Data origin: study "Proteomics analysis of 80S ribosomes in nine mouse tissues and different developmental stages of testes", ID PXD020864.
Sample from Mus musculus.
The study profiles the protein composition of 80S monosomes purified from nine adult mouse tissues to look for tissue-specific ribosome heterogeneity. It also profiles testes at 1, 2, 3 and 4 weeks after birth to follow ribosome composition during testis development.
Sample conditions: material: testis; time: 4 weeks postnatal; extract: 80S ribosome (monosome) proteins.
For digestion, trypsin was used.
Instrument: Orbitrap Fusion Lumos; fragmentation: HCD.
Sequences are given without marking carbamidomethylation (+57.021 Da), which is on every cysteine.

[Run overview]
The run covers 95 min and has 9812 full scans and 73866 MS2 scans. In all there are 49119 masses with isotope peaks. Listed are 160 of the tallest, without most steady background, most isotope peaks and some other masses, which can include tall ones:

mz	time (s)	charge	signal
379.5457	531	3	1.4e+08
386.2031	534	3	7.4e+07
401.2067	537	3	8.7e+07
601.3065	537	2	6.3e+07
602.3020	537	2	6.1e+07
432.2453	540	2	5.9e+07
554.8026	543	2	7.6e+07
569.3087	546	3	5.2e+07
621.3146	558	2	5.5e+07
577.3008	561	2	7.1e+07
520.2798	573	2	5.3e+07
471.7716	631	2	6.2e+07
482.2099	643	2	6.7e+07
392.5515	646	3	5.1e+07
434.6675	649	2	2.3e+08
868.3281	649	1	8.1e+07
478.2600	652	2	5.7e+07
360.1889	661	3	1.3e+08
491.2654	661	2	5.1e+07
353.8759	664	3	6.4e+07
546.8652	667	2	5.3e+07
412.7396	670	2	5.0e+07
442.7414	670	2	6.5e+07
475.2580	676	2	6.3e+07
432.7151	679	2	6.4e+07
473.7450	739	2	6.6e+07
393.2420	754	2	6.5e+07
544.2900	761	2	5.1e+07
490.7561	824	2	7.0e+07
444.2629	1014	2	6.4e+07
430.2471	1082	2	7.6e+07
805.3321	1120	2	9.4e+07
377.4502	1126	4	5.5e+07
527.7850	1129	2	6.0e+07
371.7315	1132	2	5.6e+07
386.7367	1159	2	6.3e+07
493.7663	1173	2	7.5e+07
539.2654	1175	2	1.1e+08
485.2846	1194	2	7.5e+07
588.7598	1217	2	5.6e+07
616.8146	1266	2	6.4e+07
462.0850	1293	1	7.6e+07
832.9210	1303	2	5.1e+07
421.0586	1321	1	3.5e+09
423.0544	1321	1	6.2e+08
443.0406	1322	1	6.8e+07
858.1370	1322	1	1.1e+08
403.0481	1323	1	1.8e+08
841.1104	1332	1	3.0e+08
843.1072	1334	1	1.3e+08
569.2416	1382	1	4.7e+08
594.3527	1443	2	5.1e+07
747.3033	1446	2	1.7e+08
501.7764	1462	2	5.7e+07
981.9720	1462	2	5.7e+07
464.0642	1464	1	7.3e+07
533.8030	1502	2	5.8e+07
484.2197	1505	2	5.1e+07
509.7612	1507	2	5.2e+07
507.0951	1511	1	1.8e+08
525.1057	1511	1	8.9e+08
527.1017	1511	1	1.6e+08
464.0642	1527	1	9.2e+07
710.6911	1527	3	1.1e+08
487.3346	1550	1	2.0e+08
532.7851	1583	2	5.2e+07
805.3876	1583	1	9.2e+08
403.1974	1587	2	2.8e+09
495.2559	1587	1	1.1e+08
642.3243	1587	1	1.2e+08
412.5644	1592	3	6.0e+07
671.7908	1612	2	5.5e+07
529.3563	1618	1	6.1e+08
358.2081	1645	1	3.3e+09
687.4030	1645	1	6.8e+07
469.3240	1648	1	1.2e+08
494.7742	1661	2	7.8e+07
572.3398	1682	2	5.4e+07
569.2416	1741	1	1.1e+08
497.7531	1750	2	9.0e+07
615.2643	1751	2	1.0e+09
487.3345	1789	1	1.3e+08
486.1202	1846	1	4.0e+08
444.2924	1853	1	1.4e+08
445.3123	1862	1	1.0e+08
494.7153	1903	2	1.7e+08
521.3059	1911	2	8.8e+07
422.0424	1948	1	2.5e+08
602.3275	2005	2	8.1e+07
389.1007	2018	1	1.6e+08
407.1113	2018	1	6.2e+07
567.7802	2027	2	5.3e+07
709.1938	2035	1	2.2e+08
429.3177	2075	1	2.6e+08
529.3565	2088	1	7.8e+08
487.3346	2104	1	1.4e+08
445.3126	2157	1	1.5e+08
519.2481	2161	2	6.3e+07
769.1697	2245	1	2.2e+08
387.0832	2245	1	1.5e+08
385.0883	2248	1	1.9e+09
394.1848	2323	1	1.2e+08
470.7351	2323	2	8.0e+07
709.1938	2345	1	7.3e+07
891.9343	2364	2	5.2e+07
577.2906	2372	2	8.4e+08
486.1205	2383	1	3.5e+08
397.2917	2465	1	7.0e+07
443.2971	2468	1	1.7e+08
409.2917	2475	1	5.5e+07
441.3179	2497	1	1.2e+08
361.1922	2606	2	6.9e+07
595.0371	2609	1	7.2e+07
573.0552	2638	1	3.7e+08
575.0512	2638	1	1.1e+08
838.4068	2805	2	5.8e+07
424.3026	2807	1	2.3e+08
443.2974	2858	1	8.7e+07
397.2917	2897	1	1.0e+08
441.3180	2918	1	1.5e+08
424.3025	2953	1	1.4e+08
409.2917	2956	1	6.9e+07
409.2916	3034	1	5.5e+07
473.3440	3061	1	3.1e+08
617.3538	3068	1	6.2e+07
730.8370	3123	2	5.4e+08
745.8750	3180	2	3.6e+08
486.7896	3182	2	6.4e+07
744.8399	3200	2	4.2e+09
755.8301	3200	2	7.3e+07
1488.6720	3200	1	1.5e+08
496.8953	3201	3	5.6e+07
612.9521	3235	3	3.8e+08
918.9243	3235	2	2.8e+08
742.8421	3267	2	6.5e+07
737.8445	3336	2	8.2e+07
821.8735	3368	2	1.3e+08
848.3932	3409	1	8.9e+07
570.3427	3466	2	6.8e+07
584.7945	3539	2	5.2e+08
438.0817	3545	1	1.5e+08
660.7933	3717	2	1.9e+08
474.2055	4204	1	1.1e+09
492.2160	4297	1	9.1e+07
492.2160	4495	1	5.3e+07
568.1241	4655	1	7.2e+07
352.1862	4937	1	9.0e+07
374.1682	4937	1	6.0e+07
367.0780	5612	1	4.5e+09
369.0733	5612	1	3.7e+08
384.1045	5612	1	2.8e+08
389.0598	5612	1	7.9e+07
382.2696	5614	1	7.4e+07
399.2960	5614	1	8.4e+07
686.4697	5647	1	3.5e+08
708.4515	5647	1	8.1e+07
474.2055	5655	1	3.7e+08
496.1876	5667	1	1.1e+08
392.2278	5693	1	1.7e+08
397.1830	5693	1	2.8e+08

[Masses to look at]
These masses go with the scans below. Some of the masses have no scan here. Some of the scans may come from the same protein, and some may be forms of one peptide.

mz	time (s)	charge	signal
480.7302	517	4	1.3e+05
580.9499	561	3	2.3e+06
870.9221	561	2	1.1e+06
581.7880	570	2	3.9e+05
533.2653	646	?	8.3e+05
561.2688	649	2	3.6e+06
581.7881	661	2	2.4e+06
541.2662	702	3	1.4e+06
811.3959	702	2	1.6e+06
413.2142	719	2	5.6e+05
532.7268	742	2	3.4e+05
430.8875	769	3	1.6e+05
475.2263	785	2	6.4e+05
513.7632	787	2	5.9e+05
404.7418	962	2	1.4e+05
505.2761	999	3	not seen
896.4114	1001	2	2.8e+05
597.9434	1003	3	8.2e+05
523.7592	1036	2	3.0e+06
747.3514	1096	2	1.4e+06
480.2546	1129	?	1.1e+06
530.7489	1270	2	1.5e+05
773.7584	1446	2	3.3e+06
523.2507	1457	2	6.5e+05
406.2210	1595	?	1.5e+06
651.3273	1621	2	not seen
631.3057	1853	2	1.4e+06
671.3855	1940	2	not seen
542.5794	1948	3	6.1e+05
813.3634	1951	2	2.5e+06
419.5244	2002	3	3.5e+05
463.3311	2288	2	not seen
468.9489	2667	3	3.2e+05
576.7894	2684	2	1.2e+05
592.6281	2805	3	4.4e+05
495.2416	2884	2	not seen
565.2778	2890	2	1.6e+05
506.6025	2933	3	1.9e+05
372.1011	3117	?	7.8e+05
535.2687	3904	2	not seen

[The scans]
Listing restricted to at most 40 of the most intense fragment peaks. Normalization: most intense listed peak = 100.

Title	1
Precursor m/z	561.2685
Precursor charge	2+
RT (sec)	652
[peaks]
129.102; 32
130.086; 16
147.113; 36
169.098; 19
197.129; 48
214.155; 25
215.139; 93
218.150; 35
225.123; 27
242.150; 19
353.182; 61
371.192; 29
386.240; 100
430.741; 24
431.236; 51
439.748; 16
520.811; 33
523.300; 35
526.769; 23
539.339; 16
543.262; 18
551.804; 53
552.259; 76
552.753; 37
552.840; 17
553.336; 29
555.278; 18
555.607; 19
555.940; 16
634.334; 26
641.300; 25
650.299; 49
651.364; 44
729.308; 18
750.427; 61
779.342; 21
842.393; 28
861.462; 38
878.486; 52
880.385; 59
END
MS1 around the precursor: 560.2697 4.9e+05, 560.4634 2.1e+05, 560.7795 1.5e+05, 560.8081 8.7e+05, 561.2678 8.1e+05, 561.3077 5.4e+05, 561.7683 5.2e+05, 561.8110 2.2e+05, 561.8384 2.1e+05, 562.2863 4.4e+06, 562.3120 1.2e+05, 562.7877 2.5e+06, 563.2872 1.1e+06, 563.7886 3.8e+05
Assignment: QLTESSEEAK
P(correct): 99%
From: Nuclear autoantigenic sperm protein (Nasp, Q99MD9)
Peak labels: y1-H2O = 129.10, y1-NH3 = 130.09, y1 = 147.11, a2 = 214.16, y2 = 218.15, b2-NH3 = 225.12, b2 = 242.15, p-H2O++ = 552.26, p-NH3++ = 552.75, y6 = 650.30, y7 = 779.34, y8 = 880.39

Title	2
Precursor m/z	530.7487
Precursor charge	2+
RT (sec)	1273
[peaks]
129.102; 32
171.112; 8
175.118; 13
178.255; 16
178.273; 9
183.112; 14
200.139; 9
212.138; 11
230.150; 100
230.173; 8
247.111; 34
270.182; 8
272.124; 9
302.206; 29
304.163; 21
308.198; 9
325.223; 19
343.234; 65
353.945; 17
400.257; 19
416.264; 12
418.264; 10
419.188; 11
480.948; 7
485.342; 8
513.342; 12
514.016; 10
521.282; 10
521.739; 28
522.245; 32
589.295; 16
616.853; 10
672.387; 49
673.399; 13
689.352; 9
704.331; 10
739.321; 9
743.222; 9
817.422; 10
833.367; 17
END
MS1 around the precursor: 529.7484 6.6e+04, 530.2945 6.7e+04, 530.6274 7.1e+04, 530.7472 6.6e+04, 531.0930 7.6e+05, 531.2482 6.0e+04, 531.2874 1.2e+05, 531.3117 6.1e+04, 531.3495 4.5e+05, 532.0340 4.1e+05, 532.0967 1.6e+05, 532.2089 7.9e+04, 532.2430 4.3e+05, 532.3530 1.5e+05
Assignment: QVEDGLDER
P(correct): 99%
From: Plasma serine protease inhibitor (Serpina5, P70458)
Peak labels: y1 = 175.12, a2 = 200.14, y2 = 304.16, y3 = 419.19, p-H2O++ = 521.74, p-NH3++ = 522.25, y5 = 589.30, y6 = 704.33, b7-H2O = 739.32, y7 = 833.37

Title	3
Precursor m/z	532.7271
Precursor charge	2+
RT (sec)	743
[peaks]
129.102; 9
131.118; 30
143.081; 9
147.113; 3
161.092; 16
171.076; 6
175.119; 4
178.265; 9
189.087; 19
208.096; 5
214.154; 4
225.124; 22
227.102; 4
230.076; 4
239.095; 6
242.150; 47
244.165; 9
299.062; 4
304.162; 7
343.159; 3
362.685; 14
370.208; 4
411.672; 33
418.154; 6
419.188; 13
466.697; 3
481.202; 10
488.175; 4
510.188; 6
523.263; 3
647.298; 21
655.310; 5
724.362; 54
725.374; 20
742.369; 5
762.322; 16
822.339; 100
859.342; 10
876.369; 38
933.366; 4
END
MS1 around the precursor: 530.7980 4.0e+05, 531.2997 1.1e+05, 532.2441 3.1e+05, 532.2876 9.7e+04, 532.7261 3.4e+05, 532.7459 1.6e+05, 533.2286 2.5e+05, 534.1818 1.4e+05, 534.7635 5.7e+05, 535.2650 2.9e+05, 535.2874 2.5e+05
Assignment: STNDIDDRE
P(correct): 99%
From: Chemokine-like factor (Cklf, Q9DAS1)
Peak labels: a2 = 161.09, b2-H2O = 171.08, b2 = 189.09, y2 = 304.16, int NDI = 343.16, b4 = 418.15, y3 = 419.19, y5 = 647.30, y6 = 762.32, y7-NH3 = 859.34, y7 = 876.37

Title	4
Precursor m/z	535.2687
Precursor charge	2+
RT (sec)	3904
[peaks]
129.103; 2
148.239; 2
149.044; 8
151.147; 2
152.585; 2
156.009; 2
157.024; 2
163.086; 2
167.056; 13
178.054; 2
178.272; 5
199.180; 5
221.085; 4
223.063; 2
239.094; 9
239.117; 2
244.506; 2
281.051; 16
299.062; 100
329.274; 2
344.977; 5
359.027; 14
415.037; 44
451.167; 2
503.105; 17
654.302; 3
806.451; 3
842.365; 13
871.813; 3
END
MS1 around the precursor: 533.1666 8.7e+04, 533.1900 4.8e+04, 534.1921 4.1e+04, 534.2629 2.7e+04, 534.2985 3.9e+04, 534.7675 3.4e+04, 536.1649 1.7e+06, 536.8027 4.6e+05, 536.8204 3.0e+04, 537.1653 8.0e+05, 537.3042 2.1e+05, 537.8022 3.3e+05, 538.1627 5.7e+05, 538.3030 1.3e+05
Assignment: not identified

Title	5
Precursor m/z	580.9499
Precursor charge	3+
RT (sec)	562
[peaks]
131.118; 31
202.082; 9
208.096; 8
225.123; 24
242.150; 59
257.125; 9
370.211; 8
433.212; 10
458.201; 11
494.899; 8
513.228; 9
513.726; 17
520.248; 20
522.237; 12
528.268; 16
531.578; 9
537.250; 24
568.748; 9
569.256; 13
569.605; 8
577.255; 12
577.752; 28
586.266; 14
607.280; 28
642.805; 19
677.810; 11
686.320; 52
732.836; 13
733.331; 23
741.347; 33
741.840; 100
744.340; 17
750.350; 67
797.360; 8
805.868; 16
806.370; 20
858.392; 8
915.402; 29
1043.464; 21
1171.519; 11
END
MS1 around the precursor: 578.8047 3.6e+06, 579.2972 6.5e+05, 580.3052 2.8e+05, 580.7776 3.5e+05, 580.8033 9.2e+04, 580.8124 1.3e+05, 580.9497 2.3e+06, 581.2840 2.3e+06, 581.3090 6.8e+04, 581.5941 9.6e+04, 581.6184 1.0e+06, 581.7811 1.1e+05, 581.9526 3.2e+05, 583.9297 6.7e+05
Assignment: LQQSLQQGNHSSGSNR
P(correct): 99%
From: Myb-binding protein 1A (Mybbp1a, Q7TPV4)
Peak labels: int SN = 202.08, b2-NH3 = 225.12, b2 = 242.15, int QQ = 257.13, b3 = 370.21, y4 = 433.21, y9++ = 458.20, y10-H2O++ = 513.23, y10-NH3++ = 513.73, y5 = 520.25, y10++ = 522.24, y11-H2O++ = 577.26, y11-NH3++ = 577.75, y11++ = 586.27, y6 = 607.28, y12++ = 642.81, y13-NH3++ = 677.81, y13++ = 686.32, y14-H2O++ = 741.35, y14-NH3++ = 741.84, y7 = 744.34, y14++ = 750.35, y15-NH3++ = 805.87, y15-NH3++ isotope = 806.37, y8 = 858.39, y9 = 915.40, y10 = 1043.46, y11 = 1171.52

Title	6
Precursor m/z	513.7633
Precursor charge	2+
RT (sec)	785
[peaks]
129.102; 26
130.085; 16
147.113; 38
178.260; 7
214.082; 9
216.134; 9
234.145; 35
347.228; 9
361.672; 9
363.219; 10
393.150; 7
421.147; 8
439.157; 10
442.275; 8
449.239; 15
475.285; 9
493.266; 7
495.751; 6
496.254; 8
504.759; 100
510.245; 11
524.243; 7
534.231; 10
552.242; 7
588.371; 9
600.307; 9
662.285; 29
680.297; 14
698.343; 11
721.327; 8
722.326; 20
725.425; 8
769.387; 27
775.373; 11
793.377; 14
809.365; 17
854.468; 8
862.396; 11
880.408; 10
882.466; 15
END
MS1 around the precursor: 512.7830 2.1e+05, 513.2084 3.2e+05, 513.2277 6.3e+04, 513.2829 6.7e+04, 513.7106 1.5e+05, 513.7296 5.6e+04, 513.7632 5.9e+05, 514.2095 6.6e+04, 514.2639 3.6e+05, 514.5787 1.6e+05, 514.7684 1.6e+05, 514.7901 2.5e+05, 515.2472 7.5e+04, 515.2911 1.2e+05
Assignment: EGDHLQISK
P(correct): 99%
From: Palmitoyl-protein thioesterase 1 (Ppt1, O88531)
Peak labels: y1-H2O = 129.10, y1-NH3 = 130.09, y1 = 147.11, y2-H2O = 216.13, y2 = 234.15, y3 = 347.23, y6++ = 363.22, b4-H2O = 421.15, b4 = 439.16, y8++ = 449.24, y4 = 475.29, p-H2O++ = 504.76, a5 = 524.24, b5-H2O = 534.23, b5 = 552.24, y5 = 588.37, b6-H2O = 662.29, b6 = 680.30, y6 = 725.43, b7-H2O = 775.37, b7 = 793.38, b8-H2O = 862.40, b8 = 880.41

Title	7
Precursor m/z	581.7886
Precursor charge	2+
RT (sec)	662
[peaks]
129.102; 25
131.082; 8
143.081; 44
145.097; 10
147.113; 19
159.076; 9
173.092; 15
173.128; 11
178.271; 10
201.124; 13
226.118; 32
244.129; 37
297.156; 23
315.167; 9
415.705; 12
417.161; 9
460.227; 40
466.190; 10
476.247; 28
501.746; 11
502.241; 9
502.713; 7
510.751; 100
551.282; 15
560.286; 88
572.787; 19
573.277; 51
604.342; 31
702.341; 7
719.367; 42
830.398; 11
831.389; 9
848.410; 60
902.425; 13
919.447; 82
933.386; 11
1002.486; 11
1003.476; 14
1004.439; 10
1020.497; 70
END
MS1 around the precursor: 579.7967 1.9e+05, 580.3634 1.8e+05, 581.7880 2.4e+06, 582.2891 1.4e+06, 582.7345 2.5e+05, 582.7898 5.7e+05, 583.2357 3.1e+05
Assignment: (carb)-VTAEDKGTGNK
P(correct): 70%
From: Endoplasmic reticulum chaperone BiP (Hspa5, P20029), if the peptide is right
Peak labels: y1-H2O = 129.10, int GT-CO = 131.08, b1 = 143.08, int TA-CO = 145.10, y1 = 147.11, int GT = 159.08, int TA = 173.09, b2-H2O = 226.12, b2 = 244.13, b3-H2O = 297.16, b3 = 315.17, y8-H2O++ = 415.71, int TAED = 417.16, y9++ = 460.23, y5 = 476.25, y10-H2O++ = 501.75, y10-NH3++ = 502.24, y10++ = 510.75, p-H2O++ = 572.79, p-NH3++ = 573.28, y6 = 604.34, y7-NH3 = 702.34, y7 = 719.37, y8-H2O = 830.40, y8-NH3 = 831.39, y8 = 848.41, b9 = 902.43, y9 = 919.45, y10-H2O = 1002.49, y10-NH3 = 1003.48, y10 = 1020.50

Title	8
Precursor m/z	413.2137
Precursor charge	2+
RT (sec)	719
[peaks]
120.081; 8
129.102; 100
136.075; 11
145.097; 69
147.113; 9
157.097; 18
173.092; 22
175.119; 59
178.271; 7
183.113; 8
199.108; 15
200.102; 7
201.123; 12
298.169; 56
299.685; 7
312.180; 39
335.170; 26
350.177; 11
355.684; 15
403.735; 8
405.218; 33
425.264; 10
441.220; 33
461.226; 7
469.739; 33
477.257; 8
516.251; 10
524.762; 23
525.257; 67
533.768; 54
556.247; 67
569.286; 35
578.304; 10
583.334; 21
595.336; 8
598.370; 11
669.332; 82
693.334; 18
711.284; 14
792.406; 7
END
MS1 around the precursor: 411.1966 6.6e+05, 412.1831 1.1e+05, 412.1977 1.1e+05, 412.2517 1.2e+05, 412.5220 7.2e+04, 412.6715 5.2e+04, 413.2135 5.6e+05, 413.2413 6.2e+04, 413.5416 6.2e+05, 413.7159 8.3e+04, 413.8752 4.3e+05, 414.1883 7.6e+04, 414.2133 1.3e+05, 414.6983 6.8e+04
Assignment: GVLDEHR
P(correct): 99%
From: RING finger protein 151 (Rnf151, Q9CQ29)
Peak labels: a2 = 129.10, b2 = 157.10, y1 = 175.12, y2 = 312.18, y5++ = 335.17, y3 = 441.22, y4 = 556.25, y5 = 669.33

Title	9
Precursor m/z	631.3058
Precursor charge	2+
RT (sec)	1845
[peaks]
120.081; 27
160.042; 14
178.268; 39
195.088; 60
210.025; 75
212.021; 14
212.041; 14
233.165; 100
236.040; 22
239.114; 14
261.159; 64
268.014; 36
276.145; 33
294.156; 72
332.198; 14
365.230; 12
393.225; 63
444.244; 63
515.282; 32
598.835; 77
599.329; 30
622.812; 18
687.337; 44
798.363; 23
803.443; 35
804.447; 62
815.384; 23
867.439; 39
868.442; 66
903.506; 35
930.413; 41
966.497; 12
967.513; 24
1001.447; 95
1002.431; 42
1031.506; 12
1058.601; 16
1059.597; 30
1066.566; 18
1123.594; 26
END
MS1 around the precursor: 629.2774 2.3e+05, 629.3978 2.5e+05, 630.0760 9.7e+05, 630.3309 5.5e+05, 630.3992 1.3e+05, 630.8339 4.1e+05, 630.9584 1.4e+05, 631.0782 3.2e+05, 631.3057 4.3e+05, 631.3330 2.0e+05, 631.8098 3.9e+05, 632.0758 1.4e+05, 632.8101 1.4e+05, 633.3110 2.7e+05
Assignment: LFADQGDAPAEK
P(correct): 99%
From: Scm polycomb group protein like 2 (Scml2, B1AVB3)
Peak labels: immonium F = 120.08, a2 = 233.17, b2 = 261.16, b3 = 332.20, y4 = 444.24, y5 = 515.28, y7 = 687.34, y8-NH3 = 798.36, y8 = 815.38, y9 = 930.41, y10 = 1001.45

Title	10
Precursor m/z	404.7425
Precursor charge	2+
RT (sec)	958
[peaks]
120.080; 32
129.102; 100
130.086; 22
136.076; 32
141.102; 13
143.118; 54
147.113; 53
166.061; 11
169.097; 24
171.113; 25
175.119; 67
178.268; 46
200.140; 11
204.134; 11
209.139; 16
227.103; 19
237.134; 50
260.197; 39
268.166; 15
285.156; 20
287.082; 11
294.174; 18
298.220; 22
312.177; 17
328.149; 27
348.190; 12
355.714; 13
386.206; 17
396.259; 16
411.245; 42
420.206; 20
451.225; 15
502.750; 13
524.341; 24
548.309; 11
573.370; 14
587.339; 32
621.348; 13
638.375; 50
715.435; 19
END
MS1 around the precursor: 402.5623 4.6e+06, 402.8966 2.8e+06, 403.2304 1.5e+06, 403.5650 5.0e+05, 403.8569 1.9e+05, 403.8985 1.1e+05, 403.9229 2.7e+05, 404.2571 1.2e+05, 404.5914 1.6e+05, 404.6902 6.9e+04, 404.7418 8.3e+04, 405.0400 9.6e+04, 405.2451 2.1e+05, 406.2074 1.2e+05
Assignment: GLNIVHR
P(correct): 98%
From: Testis-expressed protein 30 (Tex30, Q3TUU5)
Peak labels: a2 = 143.12, b2 = 171.11, y1 = 175.12, b3 = 285.16, y2 = 312.18, y3 = 411.25, y5-NH3 = 621.35, y5 = 638.38

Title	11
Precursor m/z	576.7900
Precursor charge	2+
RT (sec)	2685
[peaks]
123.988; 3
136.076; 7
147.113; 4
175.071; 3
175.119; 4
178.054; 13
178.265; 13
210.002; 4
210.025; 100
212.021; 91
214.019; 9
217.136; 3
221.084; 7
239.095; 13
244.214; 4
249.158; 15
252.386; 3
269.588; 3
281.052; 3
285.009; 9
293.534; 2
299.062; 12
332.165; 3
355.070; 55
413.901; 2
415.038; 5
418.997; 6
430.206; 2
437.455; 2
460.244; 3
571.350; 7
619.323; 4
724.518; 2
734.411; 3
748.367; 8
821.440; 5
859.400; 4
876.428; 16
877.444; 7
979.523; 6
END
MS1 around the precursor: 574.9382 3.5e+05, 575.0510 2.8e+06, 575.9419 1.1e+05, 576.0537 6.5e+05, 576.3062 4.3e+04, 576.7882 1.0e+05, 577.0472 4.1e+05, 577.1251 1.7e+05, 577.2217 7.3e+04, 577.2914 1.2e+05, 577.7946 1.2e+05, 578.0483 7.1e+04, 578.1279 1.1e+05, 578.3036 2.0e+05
Assignment: YIQEAEMLR
P(correct): 80%
From: Cleavage stimulation factor subunit 1 (Cstf1, Q99LC2), if the peptide is right
Peak labels: immonium Y = 136.08, y1 = 175.12, a2 = 249.16, y7-NH3++ = 430.21, y5 = 619.32, y6 = 748.37, y7-NH3 = 859.40, y7 = 876.43

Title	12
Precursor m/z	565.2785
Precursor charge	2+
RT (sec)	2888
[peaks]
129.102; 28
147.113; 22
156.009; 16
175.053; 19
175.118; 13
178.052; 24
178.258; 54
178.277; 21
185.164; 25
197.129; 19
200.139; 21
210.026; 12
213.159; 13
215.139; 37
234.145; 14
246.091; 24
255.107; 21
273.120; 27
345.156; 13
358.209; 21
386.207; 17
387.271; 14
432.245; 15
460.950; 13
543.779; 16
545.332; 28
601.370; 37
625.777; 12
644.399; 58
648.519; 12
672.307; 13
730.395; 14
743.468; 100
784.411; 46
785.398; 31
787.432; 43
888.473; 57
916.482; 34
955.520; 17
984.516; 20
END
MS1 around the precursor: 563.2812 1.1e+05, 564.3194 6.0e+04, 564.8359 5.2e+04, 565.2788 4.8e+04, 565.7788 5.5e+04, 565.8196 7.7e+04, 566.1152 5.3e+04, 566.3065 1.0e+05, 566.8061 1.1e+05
Assignment: (carb)-MAVLHEQMK
P(correct): 35%
From: Nuclear autoantigenic sperm protein (Nasp, Q99MD9), if the peptide is right
Peak labels: y1-H2O = 129.10, y1 = 147.11, b1 = 175.05, b2 = 246.09, b3 = 345.16, y5 = 672.31, y6 = 785.40

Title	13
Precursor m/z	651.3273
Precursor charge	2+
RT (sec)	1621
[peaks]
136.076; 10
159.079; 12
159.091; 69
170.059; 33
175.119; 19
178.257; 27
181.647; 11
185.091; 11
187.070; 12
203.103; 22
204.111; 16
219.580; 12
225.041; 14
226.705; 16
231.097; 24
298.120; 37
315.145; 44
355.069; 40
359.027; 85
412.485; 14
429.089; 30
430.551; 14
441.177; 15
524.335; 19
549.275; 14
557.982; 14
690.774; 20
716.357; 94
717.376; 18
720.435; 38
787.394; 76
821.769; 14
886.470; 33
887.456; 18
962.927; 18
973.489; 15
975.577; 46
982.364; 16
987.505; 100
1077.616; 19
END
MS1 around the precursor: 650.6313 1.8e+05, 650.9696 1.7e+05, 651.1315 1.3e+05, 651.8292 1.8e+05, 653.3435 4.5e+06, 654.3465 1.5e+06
Assignment: WQTVAPSEQQK
P(correct): 85%
From: Zinc finger MYND domain-containing protein 10 (Zmynd10, Q99ML0)
Peak labels: immonium W = 159.09, int PS = 185.09, b2-NH3 = 298.12, b2 = 315.15, y6 = 716.36, y7 = 787.39, y8 = 886.47, y9 = 987.51

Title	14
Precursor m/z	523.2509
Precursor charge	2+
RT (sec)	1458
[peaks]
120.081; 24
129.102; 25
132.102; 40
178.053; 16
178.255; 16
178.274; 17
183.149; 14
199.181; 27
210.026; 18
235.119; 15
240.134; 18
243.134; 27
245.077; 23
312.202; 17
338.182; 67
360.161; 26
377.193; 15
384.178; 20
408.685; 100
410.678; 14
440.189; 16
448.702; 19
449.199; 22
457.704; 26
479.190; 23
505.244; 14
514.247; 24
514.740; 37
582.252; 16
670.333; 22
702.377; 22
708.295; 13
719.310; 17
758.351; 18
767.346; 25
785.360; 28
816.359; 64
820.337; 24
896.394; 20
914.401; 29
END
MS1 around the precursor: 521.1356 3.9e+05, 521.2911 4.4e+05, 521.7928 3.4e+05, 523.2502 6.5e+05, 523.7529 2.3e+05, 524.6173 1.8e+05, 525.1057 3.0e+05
Assignment: EKHFQDEL
P(correct): 90%
From: Thioredoxin domain-containing protein 12 (Txndc12, Q9CQU0)
Peak labels: immonium F = 120.08, y1 = 132.10, b2-H2O = 240.13, y2-H2O = 243.13, b3-H2O = 377.19, b6-H2O++ = 384.18, b7-H2O++ = 448.70, b7++ = 457.70, p-H2O++ = 514.25, p-NH3++ = 514.74, b5 = 670.33, b6-H2O = 767.35, b6 = 785.36, b7-H2O = 896.39, b7 = 914.40

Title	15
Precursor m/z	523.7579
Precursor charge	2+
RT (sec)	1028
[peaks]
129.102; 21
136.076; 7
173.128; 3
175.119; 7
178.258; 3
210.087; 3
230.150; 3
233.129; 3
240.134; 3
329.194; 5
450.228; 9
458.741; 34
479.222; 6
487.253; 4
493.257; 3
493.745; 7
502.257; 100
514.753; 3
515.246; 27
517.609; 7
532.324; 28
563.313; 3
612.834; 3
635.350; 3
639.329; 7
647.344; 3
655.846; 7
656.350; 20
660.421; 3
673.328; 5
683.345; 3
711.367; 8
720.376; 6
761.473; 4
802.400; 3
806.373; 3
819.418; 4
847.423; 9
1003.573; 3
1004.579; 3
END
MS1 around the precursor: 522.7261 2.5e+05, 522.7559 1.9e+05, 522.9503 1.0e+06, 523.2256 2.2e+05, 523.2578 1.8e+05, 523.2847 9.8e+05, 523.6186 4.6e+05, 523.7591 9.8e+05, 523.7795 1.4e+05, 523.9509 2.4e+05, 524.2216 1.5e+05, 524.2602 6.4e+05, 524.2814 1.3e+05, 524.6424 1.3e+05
Assignment: (carb)-SPYGGGRPGR
P(correct): 90%
From: Small ribosomal subunit protein uS4 (Rps9, Q6ZWN5)
Peak labels: immonium Y = 136.08, y1 = 175.12, b2-H2O = 210.09, y3 = 329.19, y9-NH3++ = 450.23, y9++ = 458.74, p-H2O++ = 514.75, p-NH3++ = 515.25, y7-NH3 = 639.33, y7 = 656.35, y8-NH3 = 802.40, y8 = 819.42

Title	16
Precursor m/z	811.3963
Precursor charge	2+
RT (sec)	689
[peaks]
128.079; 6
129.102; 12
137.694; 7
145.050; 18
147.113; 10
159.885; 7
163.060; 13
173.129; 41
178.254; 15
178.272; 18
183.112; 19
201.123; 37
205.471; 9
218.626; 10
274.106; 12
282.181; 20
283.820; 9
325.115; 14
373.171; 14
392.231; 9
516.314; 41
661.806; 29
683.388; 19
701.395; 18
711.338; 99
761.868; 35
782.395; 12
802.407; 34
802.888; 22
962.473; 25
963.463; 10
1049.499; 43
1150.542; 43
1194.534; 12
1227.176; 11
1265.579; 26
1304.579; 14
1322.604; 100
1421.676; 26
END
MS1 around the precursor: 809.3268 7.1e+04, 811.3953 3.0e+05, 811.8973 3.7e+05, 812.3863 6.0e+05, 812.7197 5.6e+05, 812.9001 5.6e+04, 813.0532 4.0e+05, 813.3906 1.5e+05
Assignment: VTVGDTSCTGQGPSKK
P(correct): 99%
From: RISC-loading complex subunit TARBP2 (Tarbp2, P97473)
Peak labels: y1-H2O = 129.10, y1 = 147.11, a2 = 173.13, b2-H2O = 183.11, b2 = 201.12, int GDT = 274.11, b3-H2O = 282.18, int TVGD = 373.17, y5 = 516.31, y13++ = 661.81, y7-H2O = 683.39, y7 = 701.40, y14++ = 711.34, y15++ = 761.87, p-NH3++ = 802.89, y9 = 962.47, y10 = 1049.50, y11 = 1150.54, y12 = 1265.58, y13-H2O = 1304.58, y13 = 1322.60, y14 = 1421.68

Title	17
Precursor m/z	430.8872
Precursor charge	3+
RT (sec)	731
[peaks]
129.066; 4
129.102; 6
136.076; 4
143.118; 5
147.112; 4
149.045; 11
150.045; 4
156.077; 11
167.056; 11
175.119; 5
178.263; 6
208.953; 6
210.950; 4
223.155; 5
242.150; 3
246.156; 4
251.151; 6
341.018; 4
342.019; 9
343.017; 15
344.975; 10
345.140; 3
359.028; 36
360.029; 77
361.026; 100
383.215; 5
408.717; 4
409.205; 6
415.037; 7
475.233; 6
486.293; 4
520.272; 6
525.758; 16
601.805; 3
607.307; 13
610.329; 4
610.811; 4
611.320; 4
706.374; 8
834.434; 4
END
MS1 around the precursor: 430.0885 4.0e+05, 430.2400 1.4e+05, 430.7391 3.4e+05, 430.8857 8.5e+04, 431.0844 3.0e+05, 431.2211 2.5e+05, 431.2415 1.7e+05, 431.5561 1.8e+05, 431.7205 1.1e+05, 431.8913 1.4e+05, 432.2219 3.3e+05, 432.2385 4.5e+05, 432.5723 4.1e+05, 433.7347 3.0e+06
Assignment: QLEVDVSCGKR
P(correct): 90%
From: Gap junction alpha-10 protein (Gja10, Q9WUS4)
Peak labels: y1 = 175.12, b2 = 242.15, y4 = 520.27, y5 = 607.31, y6 = 706.37

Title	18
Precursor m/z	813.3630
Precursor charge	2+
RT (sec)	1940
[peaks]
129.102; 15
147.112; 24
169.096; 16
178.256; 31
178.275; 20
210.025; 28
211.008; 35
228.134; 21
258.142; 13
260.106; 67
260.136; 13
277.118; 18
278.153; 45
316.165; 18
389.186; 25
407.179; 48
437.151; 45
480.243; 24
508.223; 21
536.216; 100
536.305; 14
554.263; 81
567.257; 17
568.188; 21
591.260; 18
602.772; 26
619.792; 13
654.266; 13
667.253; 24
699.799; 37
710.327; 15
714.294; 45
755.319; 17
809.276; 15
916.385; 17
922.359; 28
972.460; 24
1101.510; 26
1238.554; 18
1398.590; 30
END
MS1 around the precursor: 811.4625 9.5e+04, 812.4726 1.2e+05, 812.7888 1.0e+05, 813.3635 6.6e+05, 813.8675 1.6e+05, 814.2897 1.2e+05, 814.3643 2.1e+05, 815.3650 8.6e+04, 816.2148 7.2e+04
Assignment: VQCHEYVTEGFEK
P(correct): 99%
From: Prostaglandin reductase 1 (Ptgr1, Q91YR9)
Peak labels: y1-H2O = 129.10, y1 = 147.11, b2 = 228.13, y2-H2O = 258.14, y4 = 480.24, y10++ = 619.79, b5 = 654.27, y11++ = 699.80, y6 = 710.33, y12-NH3++ = 755.32, b7 = 916.39, y8 = 972.46, y9 = 1101.51, y10 = 1238.55, y11 = 1398.59

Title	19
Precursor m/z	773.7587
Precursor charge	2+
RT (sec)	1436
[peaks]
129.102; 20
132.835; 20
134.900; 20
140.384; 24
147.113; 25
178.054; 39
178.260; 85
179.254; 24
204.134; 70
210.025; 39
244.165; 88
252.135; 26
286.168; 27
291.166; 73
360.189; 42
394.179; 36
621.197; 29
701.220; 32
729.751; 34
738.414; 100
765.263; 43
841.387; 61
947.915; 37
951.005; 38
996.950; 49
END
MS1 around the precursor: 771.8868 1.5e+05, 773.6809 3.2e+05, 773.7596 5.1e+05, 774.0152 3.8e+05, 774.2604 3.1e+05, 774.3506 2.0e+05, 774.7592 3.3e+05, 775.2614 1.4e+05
Assignment: no reliable match

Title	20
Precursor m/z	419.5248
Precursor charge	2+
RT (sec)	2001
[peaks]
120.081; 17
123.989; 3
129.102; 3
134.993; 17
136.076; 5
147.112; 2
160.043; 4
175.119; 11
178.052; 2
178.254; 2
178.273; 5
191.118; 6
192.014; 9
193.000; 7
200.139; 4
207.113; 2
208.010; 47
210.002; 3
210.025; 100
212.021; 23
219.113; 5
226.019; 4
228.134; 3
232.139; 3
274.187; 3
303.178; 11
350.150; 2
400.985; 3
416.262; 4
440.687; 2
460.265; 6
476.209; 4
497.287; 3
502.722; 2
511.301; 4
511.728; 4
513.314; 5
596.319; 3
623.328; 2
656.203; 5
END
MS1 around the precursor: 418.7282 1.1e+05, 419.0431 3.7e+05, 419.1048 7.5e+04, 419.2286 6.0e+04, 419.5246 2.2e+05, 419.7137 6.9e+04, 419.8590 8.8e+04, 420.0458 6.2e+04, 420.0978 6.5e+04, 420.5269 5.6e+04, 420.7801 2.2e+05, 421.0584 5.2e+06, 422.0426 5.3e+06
Assignment: no peptide assigned

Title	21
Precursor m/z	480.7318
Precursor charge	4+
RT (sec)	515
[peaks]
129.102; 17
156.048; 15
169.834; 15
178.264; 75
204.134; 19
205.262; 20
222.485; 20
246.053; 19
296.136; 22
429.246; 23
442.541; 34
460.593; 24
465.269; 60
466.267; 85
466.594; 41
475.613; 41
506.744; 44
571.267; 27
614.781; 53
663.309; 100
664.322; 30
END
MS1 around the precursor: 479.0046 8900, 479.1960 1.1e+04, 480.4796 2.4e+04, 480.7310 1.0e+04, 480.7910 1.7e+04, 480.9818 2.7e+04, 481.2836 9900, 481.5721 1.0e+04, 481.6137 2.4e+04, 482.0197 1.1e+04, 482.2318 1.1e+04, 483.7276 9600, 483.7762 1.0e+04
Assignment: ASHVAQPSENGKDEQHGK selected as M+1
P(correct): 90%
From: Membrane-bound glycerophospholipid O-acyltransferase 2 (Mboat2, Q8R3I2)
Peak labels: y1-H2O = 129.10, y2 = 204.13, b3 = 296.14, y12+++ = 442.54, y9++ = 506.74, y10++ = 571.27, y11++ = 614.78, y12++ = 663.31

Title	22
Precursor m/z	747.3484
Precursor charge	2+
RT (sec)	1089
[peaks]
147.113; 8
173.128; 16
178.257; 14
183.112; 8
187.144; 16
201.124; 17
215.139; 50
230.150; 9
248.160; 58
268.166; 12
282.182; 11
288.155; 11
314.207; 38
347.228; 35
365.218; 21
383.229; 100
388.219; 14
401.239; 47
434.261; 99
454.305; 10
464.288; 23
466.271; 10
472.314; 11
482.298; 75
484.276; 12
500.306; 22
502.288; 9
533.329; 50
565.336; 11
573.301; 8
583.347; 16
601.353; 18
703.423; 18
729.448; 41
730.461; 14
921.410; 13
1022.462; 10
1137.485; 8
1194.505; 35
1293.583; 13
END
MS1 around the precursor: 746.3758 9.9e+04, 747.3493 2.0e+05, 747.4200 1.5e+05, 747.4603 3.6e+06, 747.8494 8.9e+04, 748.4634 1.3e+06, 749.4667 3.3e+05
Relative to scan 16, the neutral mass is about 128.10 Da lighter. Shared peaks include that scan's b2 and y1. Moved by the same mass: scan 16's y5 to 388.22 (y4 here), y7 to 573.30 (y6 here), y11 to 1022.46 (y10 here), y12 to 1137.49 (y11 here), y13 to 1194.51 (y12 here).
Assignment: VTVGDTSCTGQGPSK
P(correct): 99%
From: RISC-loading complex subunit TARBP2 (Tarbp2, P97473)
Peak labels: y1 = 147.11, a2 = 173.13, b2-H2O = 183.11, b2 = 201.12, b3-H2O = 282.18, y4 = 388.22, y6 = 573.30, b9 = 921.41, y10 = 1022.46, y11 = 1137.49, y12 = 1194.51, y13 = 1293.58

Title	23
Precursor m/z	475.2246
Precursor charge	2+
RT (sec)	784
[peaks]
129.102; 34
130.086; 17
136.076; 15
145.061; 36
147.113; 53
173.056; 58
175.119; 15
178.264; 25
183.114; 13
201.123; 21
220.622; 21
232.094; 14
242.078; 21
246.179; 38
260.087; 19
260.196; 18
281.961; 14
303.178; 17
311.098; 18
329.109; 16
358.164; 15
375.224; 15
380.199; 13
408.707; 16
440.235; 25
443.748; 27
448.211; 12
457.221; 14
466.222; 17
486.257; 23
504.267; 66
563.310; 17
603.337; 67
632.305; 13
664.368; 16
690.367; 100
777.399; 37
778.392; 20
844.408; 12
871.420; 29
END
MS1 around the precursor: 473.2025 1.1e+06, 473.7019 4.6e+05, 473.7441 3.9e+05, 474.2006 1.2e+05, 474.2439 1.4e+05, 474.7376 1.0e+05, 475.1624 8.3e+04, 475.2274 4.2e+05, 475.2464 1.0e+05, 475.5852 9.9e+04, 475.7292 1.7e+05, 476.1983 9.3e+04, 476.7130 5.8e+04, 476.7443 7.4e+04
Assignment: DGSSVEEVK
P(correct): 99%
From: Nuclear autoantigenic sperm protein (Nasp, Q99MD9)
Peak labels: y1-H2O = 129.10, y1-NH3 = 130.09, a2 = 145.06, y1 = 147.11, b2 = 173.06, a3 = 232.09, b3-H2O = 242.08, y2 = 246.18, b3 = 260.09, b4-H2O = 329.11, int VEE = 358.16, y3 = 375.22, y7-H2O++ = 380.20, y8-H2O++ = 408.71, p-H2O++ = 466.22, y4-H2O = 486.26, y4 = 504.27, y5 = 603.34, y6 = 690.37, y7 = 777.40

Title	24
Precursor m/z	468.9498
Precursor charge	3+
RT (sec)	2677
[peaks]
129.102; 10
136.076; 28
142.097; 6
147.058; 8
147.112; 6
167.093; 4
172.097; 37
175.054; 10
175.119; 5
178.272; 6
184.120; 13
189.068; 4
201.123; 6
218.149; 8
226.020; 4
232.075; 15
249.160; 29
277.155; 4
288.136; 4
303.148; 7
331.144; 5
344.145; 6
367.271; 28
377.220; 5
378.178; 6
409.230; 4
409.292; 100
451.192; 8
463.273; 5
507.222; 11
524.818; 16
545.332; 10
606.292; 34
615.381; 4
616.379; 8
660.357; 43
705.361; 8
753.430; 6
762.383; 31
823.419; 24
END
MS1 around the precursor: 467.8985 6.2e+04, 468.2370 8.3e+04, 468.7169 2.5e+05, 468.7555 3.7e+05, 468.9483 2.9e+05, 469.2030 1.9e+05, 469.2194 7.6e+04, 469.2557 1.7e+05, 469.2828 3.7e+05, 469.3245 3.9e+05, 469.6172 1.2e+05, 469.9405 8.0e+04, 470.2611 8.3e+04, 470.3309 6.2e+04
Assignment: KDIPVVHQLLSR
P(correct): 90%
From: Glycylpeptide N-tetradecanoyltransferase 1 (Nmt1, O70310)
Peak labels: y1 = 175.12, y6++ = 377.22, p-NH3+++ = 463.27, y9++ = 524.82, y5 = 616.38, y6 = 753.43

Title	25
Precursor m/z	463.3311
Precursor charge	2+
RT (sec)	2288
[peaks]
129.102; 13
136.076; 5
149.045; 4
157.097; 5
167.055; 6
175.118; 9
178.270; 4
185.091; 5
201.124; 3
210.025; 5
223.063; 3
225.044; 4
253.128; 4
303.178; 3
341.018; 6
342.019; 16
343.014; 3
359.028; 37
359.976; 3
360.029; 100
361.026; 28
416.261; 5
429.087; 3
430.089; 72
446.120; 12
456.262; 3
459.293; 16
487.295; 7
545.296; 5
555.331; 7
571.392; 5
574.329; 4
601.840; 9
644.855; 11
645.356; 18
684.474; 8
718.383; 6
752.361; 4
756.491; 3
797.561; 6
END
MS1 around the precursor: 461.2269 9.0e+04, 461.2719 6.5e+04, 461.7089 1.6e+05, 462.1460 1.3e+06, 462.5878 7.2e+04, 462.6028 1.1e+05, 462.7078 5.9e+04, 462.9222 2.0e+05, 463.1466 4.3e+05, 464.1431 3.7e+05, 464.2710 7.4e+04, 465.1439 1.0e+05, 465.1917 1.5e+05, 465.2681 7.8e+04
Assignment: KLILLVAR
P(correct): 45%
Also possible: KILIVIAR, 40%
The fragments do not clearly separate these candidates.
From: Zinc finger MYND domain-containing protein 10 (Zmynd10, Q99ML0), if the peptide is right
Peak labels (first sequence): y1 = 175.12, y5 = 571.39, y6 = 684.47, y7 = 797.56
Likely also present: KPMVVLGSSALQR, charge 3, m/z 462.60; its peaks: y2 = 303.18, y3 = 416.26, b4 = 456.26, y4 = 487.30, b5 = 555.33, y5 = 574.33, y7 = 718.38

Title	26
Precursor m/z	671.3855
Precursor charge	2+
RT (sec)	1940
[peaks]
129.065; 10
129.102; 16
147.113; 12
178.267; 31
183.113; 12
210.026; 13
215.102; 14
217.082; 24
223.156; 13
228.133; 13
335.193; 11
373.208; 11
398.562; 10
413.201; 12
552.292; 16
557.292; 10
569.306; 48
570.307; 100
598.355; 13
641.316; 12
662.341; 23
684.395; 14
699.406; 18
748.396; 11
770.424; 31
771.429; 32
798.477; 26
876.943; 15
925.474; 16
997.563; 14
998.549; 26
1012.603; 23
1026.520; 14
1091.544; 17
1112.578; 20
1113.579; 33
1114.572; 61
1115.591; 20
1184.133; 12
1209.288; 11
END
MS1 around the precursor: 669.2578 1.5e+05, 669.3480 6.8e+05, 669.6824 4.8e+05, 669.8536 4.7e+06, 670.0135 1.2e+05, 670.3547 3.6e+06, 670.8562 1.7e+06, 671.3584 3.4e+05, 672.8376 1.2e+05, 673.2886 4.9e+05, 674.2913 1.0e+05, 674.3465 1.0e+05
Assignment: SEITLVTPKPEK
P(correct): 99%
From: Coatomer subunit gamma-2 (Copg2, Q9QXK3)
Peak labels: y1-H2O = 129.10, y1 = 147.11, b2 = 217.08, y3 = 373.21, b4-H2O = 413.20, y5 = 598.36, y6 = 699.41, y7 = 798.48, y9 = 1012.60
Likely also present: GAVDGGLSIPHSTK, charge 2, m/z 669.85; its peaks: b2 = 129.07, b3 = 228.13, y3 = 335.19, y5 = 569.31, b12 = 1091.54

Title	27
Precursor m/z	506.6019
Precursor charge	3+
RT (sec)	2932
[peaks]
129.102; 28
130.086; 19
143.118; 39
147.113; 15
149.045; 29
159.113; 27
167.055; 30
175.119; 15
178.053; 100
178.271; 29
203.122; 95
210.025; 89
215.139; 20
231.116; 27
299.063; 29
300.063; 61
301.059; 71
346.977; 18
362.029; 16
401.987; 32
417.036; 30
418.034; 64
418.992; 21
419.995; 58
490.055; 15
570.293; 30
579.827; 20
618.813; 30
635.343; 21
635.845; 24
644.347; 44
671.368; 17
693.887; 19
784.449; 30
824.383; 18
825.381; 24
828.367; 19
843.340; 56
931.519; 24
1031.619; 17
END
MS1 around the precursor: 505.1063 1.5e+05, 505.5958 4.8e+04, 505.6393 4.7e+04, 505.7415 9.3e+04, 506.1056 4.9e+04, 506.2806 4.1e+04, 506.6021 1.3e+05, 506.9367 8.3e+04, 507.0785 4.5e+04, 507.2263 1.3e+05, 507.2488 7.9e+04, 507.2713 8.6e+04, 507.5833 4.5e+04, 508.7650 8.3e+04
Assignment: MVEINFLCVHKK
P(correct): 99%
From: Glycylpeptide N-tetradecanoyltransferase 1 (Nmt1, O70310) (or a close relative)
Peak labels: y1-H2O = 129.10, y1-NH3 = 130.09, y1 = 147.11, a2 = 203.12, b2 = 231.12, y9++ = 579.83, y10-H2O++ = 635.34, y10-H2O++ isotope = 635.85, y10++ = 644.35, y5 = 671.37, y11++ = 693.89, y6 = 784.45, y7 = 931.52

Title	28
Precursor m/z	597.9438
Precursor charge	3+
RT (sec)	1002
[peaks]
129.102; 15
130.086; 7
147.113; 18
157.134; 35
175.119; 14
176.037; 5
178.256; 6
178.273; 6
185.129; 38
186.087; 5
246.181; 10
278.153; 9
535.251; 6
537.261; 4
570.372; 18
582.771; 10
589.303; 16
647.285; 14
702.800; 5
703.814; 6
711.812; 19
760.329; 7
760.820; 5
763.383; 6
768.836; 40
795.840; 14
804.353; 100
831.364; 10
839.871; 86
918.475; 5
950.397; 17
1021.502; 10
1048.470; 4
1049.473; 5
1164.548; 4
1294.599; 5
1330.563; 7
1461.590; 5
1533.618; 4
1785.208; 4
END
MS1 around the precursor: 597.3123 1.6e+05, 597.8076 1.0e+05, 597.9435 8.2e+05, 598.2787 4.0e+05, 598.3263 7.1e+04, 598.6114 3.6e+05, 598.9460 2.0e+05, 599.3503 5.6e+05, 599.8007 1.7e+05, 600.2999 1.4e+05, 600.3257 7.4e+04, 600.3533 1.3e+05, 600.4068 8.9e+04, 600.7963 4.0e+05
Assignment: IAANEETQERDEQMK
P(correct): 99%
From: a variant or close relative of Nuclear autoantigenic sperm protein (Nasp, Q99MD9)
Peak labels: y1-H2O = 129.10, y1-NH3 = 130.09, y1 = 147.11, a2 = 157.13, b2 = 185.13, int AN = 186.09, y2 = 278.15, y4 = 535.25, y9++ = 582.77, y10++ = 647.29, y11-H2O++ = 702.80, y11++ = 711.81, y12-NH3++ = 760.33, y12++ = 768.84, y13-NH3++ = 795.84, y13++ = 804.35, y14-NH3++ = 831.36, y14++ = 839.87

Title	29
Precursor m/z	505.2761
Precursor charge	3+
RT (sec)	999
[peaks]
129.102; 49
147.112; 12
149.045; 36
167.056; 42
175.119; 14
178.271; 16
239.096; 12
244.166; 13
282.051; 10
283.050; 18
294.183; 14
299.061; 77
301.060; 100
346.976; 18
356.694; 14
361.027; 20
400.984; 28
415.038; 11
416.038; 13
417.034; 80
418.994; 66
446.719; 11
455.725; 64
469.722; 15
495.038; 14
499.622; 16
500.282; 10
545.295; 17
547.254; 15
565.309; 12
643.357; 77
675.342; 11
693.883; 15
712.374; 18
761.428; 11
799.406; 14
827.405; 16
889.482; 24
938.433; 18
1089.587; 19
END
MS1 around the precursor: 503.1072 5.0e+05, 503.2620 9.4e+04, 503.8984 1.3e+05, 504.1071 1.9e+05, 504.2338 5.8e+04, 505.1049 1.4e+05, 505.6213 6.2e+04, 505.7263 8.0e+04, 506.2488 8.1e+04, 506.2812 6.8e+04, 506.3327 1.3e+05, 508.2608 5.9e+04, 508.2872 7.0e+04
Assignment: KTMEIKGTVTEFK selected as M+2
P(correct): 40%
From: Tudor domain-containing protein 1 (Tdrd1, Q99MV1), if the peptide is right
Peak labels: y1-H2O = 129.10, y1 = 147.11, y2 = 294.18, b10++ = 545.30, b8 = 889.48, b10 = 1089.59

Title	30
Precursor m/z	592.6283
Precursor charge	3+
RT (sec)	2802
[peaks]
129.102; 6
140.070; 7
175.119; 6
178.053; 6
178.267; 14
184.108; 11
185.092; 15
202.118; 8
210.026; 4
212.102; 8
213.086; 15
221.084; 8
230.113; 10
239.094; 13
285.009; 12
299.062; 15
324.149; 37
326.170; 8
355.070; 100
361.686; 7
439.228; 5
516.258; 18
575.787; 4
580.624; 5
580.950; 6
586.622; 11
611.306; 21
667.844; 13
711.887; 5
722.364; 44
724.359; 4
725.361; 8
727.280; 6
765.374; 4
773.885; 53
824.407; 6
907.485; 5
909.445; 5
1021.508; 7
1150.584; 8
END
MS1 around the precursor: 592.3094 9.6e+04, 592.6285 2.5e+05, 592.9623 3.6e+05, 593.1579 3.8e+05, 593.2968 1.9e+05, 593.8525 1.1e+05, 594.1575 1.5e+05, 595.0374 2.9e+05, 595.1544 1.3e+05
Assignment: QTPDLAENGKPWTYR
P(correct): 99%
From: Myb-binding protein 1A (Mybbp1a, Q7TPV4)
Peak labels: y1 = 175.12, a2 = 202.12, b2-H2O = 212.10, b2-NH3 = 213.09, b2 = 230.11, int PDL = 326.17, y5++ = 361.69, y3 = 439.23, y13+++ = 516.26, y9++ = 575.79, p-H2O+++ = 586.62, y10++ = 611.31, y11++ = 667.84, y5 = 722.36, y12++ = 725.36, y13-NH3++ = 765.37, y13++ = 773.89, y14++ = 824.41, y7 = 907.49, y8 = 1021.51, y9 = 1150.58

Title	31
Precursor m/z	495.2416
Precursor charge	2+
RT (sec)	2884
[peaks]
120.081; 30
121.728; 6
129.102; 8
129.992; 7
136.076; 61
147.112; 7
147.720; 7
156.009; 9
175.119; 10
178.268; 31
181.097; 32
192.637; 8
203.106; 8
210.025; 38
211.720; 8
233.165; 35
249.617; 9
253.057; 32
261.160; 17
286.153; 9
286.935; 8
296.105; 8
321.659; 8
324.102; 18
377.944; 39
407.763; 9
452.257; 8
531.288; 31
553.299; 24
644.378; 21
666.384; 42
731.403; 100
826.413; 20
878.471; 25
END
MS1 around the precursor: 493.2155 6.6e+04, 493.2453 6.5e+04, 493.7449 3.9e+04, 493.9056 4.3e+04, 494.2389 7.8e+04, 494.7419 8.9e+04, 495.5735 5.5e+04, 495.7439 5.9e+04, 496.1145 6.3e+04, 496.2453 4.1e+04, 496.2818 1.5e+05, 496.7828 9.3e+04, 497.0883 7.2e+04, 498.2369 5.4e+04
Assignment: YCLTSFAK
P(correct): 99%
From: Zinc finger MYND domain-containing protein 10 (Zmynd10, Q99ML0)
Peak labels: immonium F = 120.08, y1-H2O = 129.10, immonium Y = 136.08, y1 = 147.11, a2 = 296.11, b2 = 324.10, y5 = 553.30, y6 = 666.38, y7 = 826.41

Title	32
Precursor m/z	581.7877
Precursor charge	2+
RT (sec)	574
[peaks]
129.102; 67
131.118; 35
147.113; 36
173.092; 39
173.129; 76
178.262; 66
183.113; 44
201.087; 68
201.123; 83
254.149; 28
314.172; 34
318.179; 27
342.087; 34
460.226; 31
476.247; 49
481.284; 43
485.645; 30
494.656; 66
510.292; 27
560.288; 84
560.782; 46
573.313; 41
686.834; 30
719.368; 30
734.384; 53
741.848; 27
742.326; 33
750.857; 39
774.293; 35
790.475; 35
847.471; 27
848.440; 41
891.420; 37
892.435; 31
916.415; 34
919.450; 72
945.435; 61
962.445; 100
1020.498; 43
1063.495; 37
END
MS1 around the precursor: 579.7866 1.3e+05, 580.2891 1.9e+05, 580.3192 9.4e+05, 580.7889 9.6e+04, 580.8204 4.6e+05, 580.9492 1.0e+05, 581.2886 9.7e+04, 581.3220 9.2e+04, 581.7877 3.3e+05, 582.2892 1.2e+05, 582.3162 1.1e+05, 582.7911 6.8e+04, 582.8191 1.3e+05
Assignment: VTAEDK(carb)GTGNK
P(correct): 80%
From: Endoplasmic reticulum chaperone BiP (Hspa5, P20029), if the peptide is right
Peak labels: y1-H2O = 129.10, y1 = 147.11, a2 = 173.13, b2-H2O = 183.11, b2 = 201.12, b3-H2O = 254.15, y3 = 318.18, y5 = 476.25, y8 = 891.42, y9-NH3 = 945.44, y9 = 962.45, y10 = 1063.50

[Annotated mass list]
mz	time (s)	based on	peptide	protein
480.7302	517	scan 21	ASHVAQPSENGKDEQHGK selected as M+1	Mboat2
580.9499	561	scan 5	LQQSLQQGNHSSGSNR	Mybbp1a
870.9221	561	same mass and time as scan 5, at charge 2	LQQSLQQGNHSSGSNR	Mybbp1a
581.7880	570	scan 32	VTAEDK(carb)GTGNK (uncertain)	Hspa5, if the peptide is right
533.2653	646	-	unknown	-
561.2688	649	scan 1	QLTESSEEAK	Nasp
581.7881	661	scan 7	(carb)-VTAEDKGTGNK (uncertain)	Hspa5, if the peptide is right
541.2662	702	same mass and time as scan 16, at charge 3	VTVGDTSCTGQGPSKK	Tarbp2
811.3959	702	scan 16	VTVGDTSCTGQGPSKK	Tarbp2
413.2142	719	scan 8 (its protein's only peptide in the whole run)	GVLDEHR	Rnf151 (rests on one peptide)
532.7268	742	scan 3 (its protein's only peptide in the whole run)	STNDIDDRE	Cklf (rests on one peptide)
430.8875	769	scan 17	QLEVDVSCGKR	Gja10
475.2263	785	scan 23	DGSSVEEVK	Nasp
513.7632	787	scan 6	EGDHLQISK	Ppt1
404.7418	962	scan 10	GLNIVHR	Tex30
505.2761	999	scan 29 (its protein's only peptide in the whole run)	KTMEIKGTVTEFK selected as M+2 (only a guess)	Tdrd1, if the peptide is right (rests on one peptide)
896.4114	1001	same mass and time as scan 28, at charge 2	IAANEETQERDEQMK	a variant or close relative of Nasp
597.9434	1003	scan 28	IAANEETQERDEQMK	a variant or close relative of Nasp
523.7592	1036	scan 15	(carb)-SPYGGGRPGR	Rps9
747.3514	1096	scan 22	VTVGDTSCTGQGPSK	Tarbp2
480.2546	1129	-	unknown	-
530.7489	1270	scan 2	QVEDGLDER	Serpina5
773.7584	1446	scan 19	unknown	-
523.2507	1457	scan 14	EKHFQDEL	Txndc12
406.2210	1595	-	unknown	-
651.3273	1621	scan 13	WQTVAPSEQQK	Zmynd10
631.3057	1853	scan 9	LFADQGDAPAEK	Scml2
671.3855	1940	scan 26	SEITLVTPKPEK	Copg2
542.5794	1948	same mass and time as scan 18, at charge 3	VQCHEYVTEGFEK	Ptgr1
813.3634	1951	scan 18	VQCHEYVTEGFEK	Ptgr1
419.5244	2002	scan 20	unknown	-
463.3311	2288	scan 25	KLILLVAR (only a guess)	Zmynd10, if the peptide is right
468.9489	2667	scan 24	KDIPVVHQLLSR	Nmt1
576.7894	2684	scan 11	YIQEAEMLR (uncertain)	Cstf1, if the peptide is right
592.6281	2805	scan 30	QTPDLAENGKPWTYR	Mybbp1a
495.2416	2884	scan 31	YCLTSFAK	Zmynd10
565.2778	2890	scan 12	(carb)-MAVLHEQMK (only a guess)	Nasp, if the peptide is right
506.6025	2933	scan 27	MVEINFLCVHKK	Nmt1 (or a close relative)
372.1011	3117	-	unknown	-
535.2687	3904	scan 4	unknown	-

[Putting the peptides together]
- Scans 1, 23 and 28: 3 peptides of Nuclear autoantigenic sperm protein (Nasp, Q99MD9) or of its close relatives. Scan 12 may belong here too.
- Scans 5 and 30: 2 peptides of Myb-binding protein 1A (Mybbp1a, Q7TPV4). These scans cover residues 528-542 and 1116-1131 of its 1344 residues.
- Scans 13 and 31: 2 peptides of Zinc finger MYND domain-containing protein 10 (Zmynd10, Q99ML0). These scans cover residues 244-254 and 279-286 of its 440 residues. Scan 25 may belong here too.
- Scans 16 and 22: 2 peptides of RISC-loading complex subunit TARBP2 (Tarbp2, P97473). These scans cover residues 66-81 of its 365 residues.
- Scans 24 and 27: 2 peptides of Glycylpeptide N-tetradecanoyltransferase 1 (Nmt1, O70310). These scans cover residues 242-253 and 344-355 of its 496 residues. 1 of the peptides could also come from a close relative.